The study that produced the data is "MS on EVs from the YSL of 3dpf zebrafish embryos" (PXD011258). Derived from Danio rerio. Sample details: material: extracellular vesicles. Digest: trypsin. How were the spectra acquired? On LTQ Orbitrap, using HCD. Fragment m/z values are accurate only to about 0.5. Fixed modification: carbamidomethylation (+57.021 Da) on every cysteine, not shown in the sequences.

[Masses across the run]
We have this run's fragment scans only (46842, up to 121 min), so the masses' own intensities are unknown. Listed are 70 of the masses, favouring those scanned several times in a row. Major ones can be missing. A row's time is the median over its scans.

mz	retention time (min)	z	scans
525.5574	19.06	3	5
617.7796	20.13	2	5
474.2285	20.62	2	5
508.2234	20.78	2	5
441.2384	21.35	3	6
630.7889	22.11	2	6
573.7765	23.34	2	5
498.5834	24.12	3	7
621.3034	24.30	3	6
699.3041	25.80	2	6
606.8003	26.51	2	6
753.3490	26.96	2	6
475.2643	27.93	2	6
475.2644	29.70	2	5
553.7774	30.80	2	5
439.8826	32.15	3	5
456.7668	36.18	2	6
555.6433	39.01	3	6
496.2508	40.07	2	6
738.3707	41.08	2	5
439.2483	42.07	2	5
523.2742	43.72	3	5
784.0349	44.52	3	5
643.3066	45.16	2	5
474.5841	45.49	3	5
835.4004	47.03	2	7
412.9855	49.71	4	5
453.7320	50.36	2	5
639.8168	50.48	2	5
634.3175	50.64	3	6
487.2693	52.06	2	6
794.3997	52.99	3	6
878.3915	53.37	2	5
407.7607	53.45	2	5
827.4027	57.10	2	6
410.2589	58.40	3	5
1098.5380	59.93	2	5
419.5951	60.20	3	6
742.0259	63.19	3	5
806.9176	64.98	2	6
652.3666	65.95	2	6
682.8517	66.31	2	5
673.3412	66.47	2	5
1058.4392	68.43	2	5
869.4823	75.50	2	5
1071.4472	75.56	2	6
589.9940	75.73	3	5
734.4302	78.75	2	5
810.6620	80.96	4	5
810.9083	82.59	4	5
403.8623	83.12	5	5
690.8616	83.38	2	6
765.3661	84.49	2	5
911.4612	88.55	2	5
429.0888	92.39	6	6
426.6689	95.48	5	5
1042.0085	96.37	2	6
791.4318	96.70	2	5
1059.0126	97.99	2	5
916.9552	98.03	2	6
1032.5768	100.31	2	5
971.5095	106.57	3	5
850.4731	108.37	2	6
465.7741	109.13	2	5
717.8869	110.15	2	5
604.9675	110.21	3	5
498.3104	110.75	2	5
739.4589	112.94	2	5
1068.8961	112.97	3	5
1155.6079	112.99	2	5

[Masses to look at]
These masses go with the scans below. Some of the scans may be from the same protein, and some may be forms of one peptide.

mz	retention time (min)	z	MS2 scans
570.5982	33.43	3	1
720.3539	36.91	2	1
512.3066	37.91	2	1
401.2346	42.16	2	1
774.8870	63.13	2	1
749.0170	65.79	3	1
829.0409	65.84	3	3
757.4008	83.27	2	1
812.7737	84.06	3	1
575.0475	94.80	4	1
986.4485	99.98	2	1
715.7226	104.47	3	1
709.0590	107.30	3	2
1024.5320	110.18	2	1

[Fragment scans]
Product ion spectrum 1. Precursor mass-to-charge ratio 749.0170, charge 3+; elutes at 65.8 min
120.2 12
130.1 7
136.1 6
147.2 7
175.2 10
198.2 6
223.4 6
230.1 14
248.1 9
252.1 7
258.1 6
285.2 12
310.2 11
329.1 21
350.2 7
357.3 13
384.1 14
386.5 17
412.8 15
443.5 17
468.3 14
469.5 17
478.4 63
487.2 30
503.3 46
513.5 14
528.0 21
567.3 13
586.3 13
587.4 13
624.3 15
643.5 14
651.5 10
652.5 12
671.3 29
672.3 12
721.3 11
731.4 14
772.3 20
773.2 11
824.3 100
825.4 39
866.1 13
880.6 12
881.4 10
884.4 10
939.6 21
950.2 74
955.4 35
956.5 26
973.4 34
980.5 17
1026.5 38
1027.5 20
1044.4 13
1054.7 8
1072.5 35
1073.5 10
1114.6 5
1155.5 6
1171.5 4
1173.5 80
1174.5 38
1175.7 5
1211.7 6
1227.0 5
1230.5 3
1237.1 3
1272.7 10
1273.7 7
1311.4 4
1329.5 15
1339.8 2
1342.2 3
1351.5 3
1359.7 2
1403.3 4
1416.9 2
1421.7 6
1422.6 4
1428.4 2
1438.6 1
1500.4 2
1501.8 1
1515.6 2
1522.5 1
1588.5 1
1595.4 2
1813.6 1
Likeliest peptide: RCSVPATNSVFSDPCVGTYK
ID confidence: high, 99%
Alternative assignments: nothing close
Annotated peaks:
imm. F	120.2
y1-NH3	130.1
imm. Y	136.1
y1	147.2
b4^2	252.1
y2	310.2
y7^2	412.8
y4	468.3
b9^2	487.2
b4	503.3
b10-H2O^2	528.0
y5	567.3
b6	671.3
b6+i	672.3
b7	772.3
b7+i	773.2
y7	824.3
y7+i	825.4
b16-H2O^2	880.6
y8	939.6
b9-H2O	955.4
b9-H2O+i	956.5
b9	973.4
y9	1026.5
y9+i	1027.5
b10	1072.5
b10+i	1073.5
y10-H2O	1155.5
y10	1173.5
y10+i	1174.5
y11	1272.7
y11+i	1273.7
y12	1359.7
b13	1421.7
b13+i	1422.6

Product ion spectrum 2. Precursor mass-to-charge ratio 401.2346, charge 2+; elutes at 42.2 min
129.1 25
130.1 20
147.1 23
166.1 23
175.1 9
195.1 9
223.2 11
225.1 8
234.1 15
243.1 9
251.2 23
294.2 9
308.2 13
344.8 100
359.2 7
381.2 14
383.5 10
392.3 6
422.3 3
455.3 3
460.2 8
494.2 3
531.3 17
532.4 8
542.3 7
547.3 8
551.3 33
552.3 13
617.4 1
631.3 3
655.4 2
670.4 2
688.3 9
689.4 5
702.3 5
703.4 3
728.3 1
Likeliest peptide: IHGISFK
ID confidence: fairly high, 95%
Alternative assignments: nothing close
Annotated peaks:
y1-H2O	129.1
y1	147.1
a2	223.2
b2-NH3	234.1
b2	251.2
y2	294.2
b3	308.2
y6^2	344.8
y3	381.2
p-H2O^2	392.3
y4	494.2
y5	551.3
y5+i	552.3
b6	655.4
y6-H2O	670.4
y6	688.3
y6+i	689.4

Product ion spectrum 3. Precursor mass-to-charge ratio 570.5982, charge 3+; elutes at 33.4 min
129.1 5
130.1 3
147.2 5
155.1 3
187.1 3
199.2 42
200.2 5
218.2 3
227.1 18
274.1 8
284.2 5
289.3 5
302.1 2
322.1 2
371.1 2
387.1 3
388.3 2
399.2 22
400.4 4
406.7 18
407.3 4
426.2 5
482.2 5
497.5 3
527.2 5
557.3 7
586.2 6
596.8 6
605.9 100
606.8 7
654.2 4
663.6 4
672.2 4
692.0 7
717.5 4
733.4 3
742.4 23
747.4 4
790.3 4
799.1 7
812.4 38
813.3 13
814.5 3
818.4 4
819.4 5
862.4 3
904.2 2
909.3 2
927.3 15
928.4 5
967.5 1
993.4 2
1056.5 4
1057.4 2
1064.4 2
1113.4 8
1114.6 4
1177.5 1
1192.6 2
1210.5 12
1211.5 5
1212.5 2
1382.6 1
Likeliest peptide: ILTGDPGEDPECHAAK
ID confidence: high, 99%
Alternative assignments: nothing close
Annotated peaks:
y1-H2O	129.1
y1	147.2
a2	199.2
y2	218.2
b2	227.1
y3	289.3
y7^2	406.7
y4	426.2
b5-H2O	482.2
y10^2	557.3
y5	586.2
y11-H2O^2	596.8
y11^2	605.9
y13^2	692.0
y14-H2O^2	733.4
y14^2	742.4
y7	812.4
y7+i	813.3
y8	927.3
y8+i	928.4
y9	1056.5
y9+i	1057.4
y10	1113.4
y10+i	1114.6
y11	1210.5
y11+i	1211.5
y13	1382.6

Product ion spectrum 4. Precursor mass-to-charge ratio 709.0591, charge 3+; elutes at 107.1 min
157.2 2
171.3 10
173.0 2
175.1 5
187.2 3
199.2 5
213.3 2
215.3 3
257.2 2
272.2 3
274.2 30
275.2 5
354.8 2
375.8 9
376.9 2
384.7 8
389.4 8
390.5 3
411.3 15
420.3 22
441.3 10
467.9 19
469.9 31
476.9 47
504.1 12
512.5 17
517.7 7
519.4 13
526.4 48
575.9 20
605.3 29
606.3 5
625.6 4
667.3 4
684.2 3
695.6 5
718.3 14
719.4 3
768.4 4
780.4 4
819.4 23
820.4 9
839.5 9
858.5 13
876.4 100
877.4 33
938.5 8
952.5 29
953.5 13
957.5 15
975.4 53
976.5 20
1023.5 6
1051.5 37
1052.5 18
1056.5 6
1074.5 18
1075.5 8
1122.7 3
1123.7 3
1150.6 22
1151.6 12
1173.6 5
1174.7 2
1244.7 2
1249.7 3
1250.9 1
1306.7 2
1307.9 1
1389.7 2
Likeliest peptide: LPGRENLTAVVVGTITDDVR
ID confidence: high, 99%
Alternative assignments: nothing close
Annotated peaks:
y1	175.1
y2-NH3	257.2
y2	274.2
b8^2	441.3
b9-H2O^2	467.9
b9^2	476.9
y4	504.1
b10^2	526.4
b11^2	575.9
y5	605.3
y5+i	606.3
b12^2	625.6
b6	667.3
y6	718.3
y6+i	719.4
b7	780.4
y7	819.4
y7+i	820.4
y8-H2O	858.5
y8	876.4
y8+i	877.4
b9	952.5
b9+i	953.5
y9-H2O	957.5
y9	975.4
y9+i	976.5
b10	1051.5
b10+i	1052.5
y10-H2O	1056.5
y10	1074.5
y10+i	1075.5
b11	1150.6
b11+i	1151.6
y11	1173.6
y11+i	1174.7
y12	1244.7
b12	1249.7
b12+i	1250.9
b13	1306.7
b13+i	1307.9
b14-H2O	1389.7

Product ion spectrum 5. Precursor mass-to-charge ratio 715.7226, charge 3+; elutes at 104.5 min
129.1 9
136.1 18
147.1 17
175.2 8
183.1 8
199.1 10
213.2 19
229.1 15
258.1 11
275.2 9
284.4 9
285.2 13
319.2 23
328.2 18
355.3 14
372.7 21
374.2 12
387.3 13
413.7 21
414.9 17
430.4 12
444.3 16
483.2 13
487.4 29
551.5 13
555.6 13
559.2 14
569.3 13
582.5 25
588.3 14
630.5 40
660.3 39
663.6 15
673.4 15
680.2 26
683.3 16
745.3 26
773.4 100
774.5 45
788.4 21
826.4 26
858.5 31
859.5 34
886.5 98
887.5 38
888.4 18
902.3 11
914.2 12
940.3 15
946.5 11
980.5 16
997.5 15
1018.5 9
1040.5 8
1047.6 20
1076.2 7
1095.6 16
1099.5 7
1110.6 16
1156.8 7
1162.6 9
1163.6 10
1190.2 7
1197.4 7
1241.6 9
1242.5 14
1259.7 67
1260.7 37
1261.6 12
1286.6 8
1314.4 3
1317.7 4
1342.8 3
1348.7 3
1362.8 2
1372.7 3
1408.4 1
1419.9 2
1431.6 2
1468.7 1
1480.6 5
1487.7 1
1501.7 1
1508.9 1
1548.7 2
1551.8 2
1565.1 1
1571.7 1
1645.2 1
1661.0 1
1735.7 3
Likeliest peptide: DRFIQLLPDTSADSVLVQK
ID confidence: high, 99%
Alternative assignments: nothing close
Annotated peaks:
y1	147.1
y2-NH3	258.1
y2	275.2
y3	374.2
b6^2	387.3
y8^2	430.4
y4	487.4
y5-NH3	569.3
y12^2	630.5
b5	660.3
y6	673.4
b6	773.4
b6+i	774.5
y7	788.4
a7	858.5
y8	859.5
b7 or b16^2	886.5
y9	946.5
y10	1047.6
y11	1162.6
y12-H2O	1241.6
y12	1259.7
y12+i	1260.7
b11	1286.6
y13	1372.7

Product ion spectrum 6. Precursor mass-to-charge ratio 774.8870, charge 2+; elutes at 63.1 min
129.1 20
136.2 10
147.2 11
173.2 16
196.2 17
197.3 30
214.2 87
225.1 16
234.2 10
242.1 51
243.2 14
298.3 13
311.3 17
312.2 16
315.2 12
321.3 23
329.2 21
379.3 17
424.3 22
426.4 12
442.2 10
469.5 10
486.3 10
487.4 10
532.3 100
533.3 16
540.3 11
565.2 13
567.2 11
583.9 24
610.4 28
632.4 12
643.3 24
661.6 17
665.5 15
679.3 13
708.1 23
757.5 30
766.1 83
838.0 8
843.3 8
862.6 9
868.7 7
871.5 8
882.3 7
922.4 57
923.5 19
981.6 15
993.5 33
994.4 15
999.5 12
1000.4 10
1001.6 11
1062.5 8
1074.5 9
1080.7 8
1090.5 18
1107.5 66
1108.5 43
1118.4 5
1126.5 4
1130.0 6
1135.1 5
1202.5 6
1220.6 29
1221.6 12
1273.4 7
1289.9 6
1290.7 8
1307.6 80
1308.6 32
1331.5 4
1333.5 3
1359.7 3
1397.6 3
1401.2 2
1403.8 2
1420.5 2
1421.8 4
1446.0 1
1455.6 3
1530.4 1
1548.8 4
Likeliest peptide: QISINAFNEPNSSK
ID confidence: high, 98%
Alternative assignments: nothing close
Annotated peaks:
y1-H2O	129.1
y1	147.2
a2	214.2
b2-NH3	225.1
y2	234.2
b2	242.1
b3-H2O	311.3
y3	321.3
b3	329.2
y7-H2O^2	379.3
b4-H2O	424.3
b4	442.2
y5	532.3
y5+i	533.3
b6-NH3	610.4
y6-H2O	643.3
p-H2O^2	766.1
b8-NH3	871.5
y8	922.4
y8+i	923.5
y9	993.5
y9+i	994.4
b9-H2O	999.5
b9-H2O+i	1000.4
y10-NH3	1090.5
y10	1107.5
y10+i	1108.5
y11-H2O	1202.5
y11	1220.6
y11+i	1221.6
y12-NH3	1290.7
y12	1307.6
y12+i	1308.6
y13-NH3	1403.8

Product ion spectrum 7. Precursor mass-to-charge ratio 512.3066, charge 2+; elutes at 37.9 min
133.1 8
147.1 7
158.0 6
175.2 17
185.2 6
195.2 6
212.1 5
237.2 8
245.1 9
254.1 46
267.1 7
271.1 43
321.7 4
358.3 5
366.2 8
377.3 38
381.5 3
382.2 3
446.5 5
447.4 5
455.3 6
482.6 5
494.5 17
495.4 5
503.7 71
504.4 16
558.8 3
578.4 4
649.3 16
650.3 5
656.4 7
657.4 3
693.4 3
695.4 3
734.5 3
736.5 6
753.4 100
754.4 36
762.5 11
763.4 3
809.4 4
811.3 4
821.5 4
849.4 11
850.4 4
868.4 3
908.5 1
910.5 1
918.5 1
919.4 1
Likeliest peptide: NRPPLALSR
ID confidence: high, 99%
Alternative assignments: nothing close
Annotated peaks:
y1-NH3	158.0
y1	175.2
y2-NH3	245.1
b2-NH3	254.1
b2	271.1
y3-NH3	358.3
y7^2	377.3
y8^2	455.3
p-H2O^2	503.7
b5	578.4
b6	649.3
b6+i	650.3
y6	656.4
y6+i	657.4
a7	734.5
y7-NH3	736.5
y7	753.4
y7+i	754.4
b7	762.5
b7+i	763.4
a8	821.5
b8	849.4
b8+i	850.4

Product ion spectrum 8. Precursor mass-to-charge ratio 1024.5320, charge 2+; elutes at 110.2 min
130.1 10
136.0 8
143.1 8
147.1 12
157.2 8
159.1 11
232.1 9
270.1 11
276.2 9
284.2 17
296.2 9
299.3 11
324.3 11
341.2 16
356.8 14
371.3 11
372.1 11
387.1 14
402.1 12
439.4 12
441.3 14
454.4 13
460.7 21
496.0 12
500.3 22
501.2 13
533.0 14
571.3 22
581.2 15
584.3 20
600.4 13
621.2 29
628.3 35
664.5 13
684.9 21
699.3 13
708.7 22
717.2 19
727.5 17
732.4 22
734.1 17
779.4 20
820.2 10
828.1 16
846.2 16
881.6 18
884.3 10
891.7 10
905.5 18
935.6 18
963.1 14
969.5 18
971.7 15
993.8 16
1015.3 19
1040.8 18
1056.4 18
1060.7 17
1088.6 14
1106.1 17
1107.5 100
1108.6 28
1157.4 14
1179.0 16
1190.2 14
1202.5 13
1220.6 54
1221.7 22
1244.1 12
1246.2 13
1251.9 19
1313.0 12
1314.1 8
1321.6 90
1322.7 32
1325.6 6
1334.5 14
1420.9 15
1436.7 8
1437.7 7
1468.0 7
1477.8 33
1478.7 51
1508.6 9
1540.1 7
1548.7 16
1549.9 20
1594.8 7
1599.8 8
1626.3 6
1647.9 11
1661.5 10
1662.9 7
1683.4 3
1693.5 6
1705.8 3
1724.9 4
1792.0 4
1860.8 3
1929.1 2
Likeliest peptide: AVSELAGVTLPYDTLDEVR
ID confidence: fairly high, 90%
Alternative assignments: nothing close
Annotated peaks:
imm. Y	136.0
a2	143.1
y1-H2O	157.2
b4	387.1
b5	500.3
b6	571.3
b7	628.3
b8	727.5
y6	732.4
y9	1107.5
y9+i	1108.6
y10	1220.6
y10+i	1221.7
y11	1321.6
y11+i	1322.7
y13	1477.8
y14	1548.7
y17-NH3	1860.8

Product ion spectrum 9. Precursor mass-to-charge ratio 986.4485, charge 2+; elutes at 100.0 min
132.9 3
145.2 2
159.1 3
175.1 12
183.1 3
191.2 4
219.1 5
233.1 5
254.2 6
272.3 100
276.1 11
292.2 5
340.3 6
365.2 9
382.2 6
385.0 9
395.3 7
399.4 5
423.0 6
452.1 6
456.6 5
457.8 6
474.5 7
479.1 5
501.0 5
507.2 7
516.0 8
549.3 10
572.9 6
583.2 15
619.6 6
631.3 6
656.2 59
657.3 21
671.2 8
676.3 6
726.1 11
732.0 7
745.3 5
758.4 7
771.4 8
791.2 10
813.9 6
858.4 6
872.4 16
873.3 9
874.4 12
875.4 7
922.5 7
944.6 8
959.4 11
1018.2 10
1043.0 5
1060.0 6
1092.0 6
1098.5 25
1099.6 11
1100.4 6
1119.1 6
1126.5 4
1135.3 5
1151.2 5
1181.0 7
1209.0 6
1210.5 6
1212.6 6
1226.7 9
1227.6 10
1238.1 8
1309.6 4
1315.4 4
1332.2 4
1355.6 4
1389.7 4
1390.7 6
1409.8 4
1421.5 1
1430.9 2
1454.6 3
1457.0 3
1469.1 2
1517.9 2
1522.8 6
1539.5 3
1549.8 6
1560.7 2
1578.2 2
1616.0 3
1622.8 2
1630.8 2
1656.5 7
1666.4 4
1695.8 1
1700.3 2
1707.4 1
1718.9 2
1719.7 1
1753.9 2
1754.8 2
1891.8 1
Likeliest peptide: SMGFCYQILTDPATDPR
ID confidence: high, 99%
Alternative assignments: nothing close
Annotated peaks:
y1	175.1
a2	191.2
b2	219.1
y2-H2O	254.2
y2	272.3
b3	276.1
a4	395.3
b4	423.0
b5	583.2
y6	656.2
y6+i	657.3
y7	771.4
y8	872.4
y8+i	873.3
b7	874.4
b7+i	875.4
a8	959.4
y10	1098.5
y10+i	1099.6
y11	1226.7
y12	1389.7
y13	1549.8

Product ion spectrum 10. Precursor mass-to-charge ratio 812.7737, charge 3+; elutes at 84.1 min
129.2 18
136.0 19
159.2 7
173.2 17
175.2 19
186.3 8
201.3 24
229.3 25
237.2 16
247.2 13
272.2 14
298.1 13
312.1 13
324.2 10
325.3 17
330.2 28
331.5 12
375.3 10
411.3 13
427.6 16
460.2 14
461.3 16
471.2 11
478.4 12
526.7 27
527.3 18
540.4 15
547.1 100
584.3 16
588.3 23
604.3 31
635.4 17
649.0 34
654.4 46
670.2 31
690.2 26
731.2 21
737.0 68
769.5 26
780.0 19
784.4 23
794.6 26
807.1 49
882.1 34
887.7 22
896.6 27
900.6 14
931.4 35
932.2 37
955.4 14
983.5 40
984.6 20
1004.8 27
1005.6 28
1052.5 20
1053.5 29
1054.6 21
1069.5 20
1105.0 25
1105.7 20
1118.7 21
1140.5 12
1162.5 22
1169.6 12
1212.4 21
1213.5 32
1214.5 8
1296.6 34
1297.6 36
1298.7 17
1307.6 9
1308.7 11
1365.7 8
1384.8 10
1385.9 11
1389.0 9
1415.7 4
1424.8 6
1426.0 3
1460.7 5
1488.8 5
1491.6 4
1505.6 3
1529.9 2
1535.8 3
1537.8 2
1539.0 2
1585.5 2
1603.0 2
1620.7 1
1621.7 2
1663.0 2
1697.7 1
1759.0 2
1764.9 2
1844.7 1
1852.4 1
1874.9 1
Likeliest peptide: VETVFSHVLKPFPTHITQAER
ID confidence: high, 99%
Alternative assignments: nothing close
Annotated peaks:
y1	175.2
b2	229.3
b3-H2O	312.1
b3	330.2
y3	375.3
b4-H2O	411.3
y8^2	478.4
y9^2	526.7
y5	604.3
y11^2	649.0
y17^3	670.2
y19^3	737.0
y13^2	769.5
y20^3	780.0
p-H2O^3	807.1
y15^2	887.7
y16^2	931.4
y8	955.4
y17^2	1004.8
y9	1052.5
y19^2	1105.0
b10	1140.5
y20^2	1169.6
y11	1296.6
b12	1384.8
y12	1424.8
y13	1537.8
y13+i	1539.0

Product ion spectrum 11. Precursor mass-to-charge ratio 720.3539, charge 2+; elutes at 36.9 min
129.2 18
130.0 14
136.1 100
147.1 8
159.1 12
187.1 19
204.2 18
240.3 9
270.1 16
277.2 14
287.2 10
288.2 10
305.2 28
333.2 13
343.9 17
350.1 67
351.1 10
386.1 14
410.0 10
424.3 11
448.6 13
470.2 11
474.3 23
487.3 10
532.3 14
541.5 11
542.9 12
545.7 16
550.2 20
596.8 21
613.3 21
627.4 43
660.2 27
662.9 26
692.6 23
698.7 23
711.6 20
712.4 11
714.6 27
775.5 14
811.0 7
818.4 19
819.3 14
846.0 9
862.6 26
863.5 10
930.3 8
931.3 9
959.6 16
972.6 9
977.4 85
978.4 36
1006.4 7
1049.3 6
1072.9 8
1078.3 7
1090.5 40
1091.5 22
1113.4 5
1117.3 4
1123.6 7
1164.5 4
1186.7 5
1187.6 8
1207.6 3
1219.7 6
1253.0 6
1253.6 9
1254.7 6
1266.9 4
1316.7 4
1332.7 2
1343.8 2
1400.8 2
Likeliest peptide: DAYIDSDKNLTGK
ID confidence: high, 99%
Alternative assignments: nothing close
Annotated peaks:
y1-H2O	129.2
imm. Y	136.1
y1	147.1
a2	159.1
b2	187.1
y2	204.2
y3-H2O	287.2
y3	305.2
b3	350.1
b3+i	351.1
y5	532.3
a5	550.2
y11^2	627.4
y6	660.2
y12^2	662.9
p-H2O^2	711.6
y7	775.5
y8	862.6
y8+i	863.5
y9-H2O	959.6
y9	977.4
y9+i	978.4
y10	1090.5
y10+i	1091.5
b10-H2O	1117.3
b11-NH3	1219.7
y11	1253.6
y11+i	1254.7

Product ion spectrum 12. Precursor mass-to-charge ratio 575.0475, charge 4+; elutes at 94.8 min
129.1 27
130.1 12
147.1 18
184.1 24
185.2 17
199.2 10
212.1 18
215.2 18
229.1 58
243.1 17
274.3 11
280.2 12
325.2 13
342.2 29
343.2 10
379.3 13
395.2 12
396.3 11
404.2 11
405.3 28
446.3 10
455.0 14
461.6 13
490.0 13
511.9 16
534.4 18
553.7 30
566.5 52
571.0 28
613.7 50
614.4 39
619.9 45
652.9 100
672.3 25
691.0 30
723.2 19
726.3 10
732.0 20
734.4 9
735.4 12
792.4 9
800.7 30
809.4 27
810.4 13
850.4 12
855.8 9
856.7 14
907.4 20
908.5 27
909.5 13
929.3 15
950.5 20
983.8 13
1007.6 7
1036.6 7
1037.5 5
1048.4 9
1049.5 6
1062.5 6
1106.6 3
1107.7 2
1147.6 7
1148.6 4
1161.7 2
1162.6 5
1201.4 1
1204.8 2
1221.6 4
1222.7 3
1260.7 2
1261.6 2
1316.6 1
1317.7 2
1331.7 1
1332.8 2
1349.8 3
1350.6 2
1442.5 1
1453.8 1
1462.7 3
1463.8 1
Likeliest peptide: NNLVEQHIQDVVVHYTFNK
ID confidence: high, 99%
Alternative assignments: nothing close
Annotated peaks:
y1-H2O	129.1
y1	147.1
b2-NH3	212.1
b2	229.1
y2-H2O	243.1
b3-NH3	325.2
b3	342.2
y6^2	405.3
y7^2	455.0
y9^2	553.7
y15^3	619.9
y16^3	652.9
y5	672.3
y12^2	732.0
y6-NH3	792.4
y13^2	800.7
y6	809.4
y6+i	810.4
y7	908.5
y7+i	909.5
y15^2	929.3
y8	1007.6
y9	1106.6
y9+i	1107.7
y10	1221.6
y10+i	1222.7
y11	1349.8
y11+i	1350.6
y12	1462.7
y12+i	1463.8

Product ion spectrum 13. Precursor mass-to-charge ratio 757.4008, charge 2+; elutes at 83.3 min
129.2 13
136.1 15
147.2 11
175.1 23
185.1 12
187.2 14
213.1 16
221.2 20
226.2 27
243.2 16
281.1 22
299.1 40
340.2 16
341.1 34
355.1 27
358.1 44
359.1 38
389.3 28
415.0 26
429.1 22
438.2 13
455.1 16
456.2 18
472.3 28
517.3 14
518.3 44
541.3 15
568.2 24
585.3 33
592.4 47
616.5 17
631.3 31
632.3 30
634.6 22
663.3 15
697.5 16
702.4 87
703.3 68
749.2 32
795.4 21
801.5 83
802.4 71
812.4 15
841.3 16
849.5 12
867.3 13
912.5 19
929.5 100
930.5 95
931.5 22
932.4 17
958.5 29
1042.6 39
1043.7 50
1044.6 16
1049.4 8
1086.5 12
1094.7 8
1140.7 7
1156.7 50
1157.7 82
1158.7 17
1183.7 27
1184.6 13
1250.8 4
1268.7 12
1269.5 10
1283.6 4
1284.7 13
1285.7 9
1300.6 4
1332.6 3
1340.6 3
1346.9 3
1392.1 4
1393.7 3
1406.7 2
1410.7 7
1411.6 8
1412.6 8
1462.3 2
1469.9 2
Likeliest peptide: NDQNLQVALELTR
ID confidence: high, 99%
Alternative assignments: nothing close
Annotated peaks:
y1	175.1
b2-NH3	213.1
b3-H2O	340.2
b3-NH3	341.1
b3	358.1
y3	389.3
b4-NH3	455.1
b4	472.3
y4	518.3
b5-NH3	568.2
b5	585.3
y5	631.3
y6	702.4
p-NH3^2	749.2
b7-NH3	795.4
y7	801.5
b7	812.4
y8-NH3	912.5
y8	929.5
y9	1042.6
y10	1156.7
y11	1284.7
y11+i	1285.7

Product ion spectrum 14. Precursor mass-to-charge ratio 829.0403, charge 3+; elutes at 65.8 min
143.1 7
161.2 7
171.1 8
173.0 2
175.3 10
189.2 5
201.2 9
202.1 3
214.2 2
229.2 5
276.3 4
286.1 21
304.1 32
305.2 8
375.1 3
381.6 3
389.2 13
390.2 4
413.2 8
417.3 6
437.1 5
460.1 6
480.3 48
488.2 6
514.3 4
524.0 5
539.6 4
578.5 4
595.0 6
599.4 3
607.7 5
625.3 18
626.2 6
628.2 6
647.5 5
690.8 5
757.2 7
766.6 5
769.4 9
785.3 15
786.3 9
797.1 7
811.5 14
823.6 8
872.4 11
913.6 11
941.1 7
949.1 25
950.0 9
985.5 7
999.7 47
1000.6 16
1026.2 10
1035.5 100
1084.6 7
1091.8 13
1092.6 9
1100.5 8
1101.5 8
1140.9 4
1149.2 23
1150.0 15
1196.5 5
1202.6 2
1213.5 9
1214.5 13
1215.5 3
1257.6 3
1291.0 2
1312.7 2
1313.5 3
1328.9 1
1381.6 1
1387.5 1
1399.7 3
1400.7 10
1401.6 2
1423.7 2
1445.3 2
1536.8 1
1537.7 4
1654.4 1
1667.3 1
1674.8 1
Likeliest peptide: STDIATACEHSVLDLSCPDHTR
ID confidence: high, 99%
Alternative assignments: nothing close
Annotated peaks:
a2	161.2
b2-H2O	171.1
y1	175.3
b2	189.2
y2	276.3
b3-H2O	286.1
b3	304.1
a4	389.2
y3	413.2
b4	417.3
b5	488.2
y5	625.3
y5+i	626.2
y6	785.3
y6+i	786.3
y7	872.4
y15^2	913.6
y16^2	949.1
y8	985.5
y17^2	999.7
y19^2	1091.8
y9	1100.5
y20^2	1149.2
y10-NH3	1196.5
y10	1213.5
y11	1312.7
y12	1399.7
y13	1536.8

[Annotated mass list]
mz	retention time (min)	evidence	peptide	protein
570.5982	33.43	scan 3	ILTGDPGEDPECHAAK	ipo7
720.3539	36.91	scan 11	DAYIDSDKNLTGK	rpn1
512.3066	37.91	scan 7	NRPPLALSR	rpl18
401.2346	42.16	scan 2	IHGISFK	rpl31
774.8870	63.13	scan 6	QISINAFNEPNSSK	smarca5
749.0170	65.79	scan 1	RCSVPATNSVFSDPCVGTYK	si:dkeyp-98a7.7
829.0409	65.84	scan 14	STDIATACEHSVLDLSCPDHTR	si:dkeyp-98a7.7
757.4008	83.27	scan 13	NDQNLQVALELTR	ipo7
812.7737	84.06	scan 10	VETVFSHVLKPFPTHITQAER	rpn1
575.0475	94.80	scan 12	NNLVEQHIQDVVVHYTFNK	rpn1
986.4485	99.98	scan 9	SMGFCYQILTDPATDPR	ipo7
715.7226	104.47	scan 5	DRFIQLLPDTSADSVLVQK	ipo7
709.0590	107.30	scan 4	LPGRENLTAVVVGTITDDVR	rpl18
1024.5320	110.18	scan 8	AVSELAGVTLPYDTLDEVR	ndufs1

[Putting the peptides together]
- Scans 1 and 14: 2 peptides of L-rhamnose-binding lectin ELEL-1-like (si:dkeyp-98a7.7, A0AC58IHW5). These scans cover residues 28-49 and 96-115 of its 128 residues.
- Scans 3, 5, 9 and 13: 4 peptides of Importin-7 (ipo7, Q6NYN3). These scans cover residues 183-201, 411-427, 490-502 and 725-740 of its 1039 residues.
- Scans 4 and 7: 2 peptides of Ribosomal protein L18 (rpl18, Q6DGL0). These scans cover residues 57-65 and 72-91 of its 182 residues.
- Scans 10, 11 and 12: 3 peptides of Dolichyl-diphosphooligosaccharide--protein glycosyltransferase subunit 1 (rpn1, Q8AYB9). These scans cover residues 122-142, 405-423 and 571-583 of its 598 residues.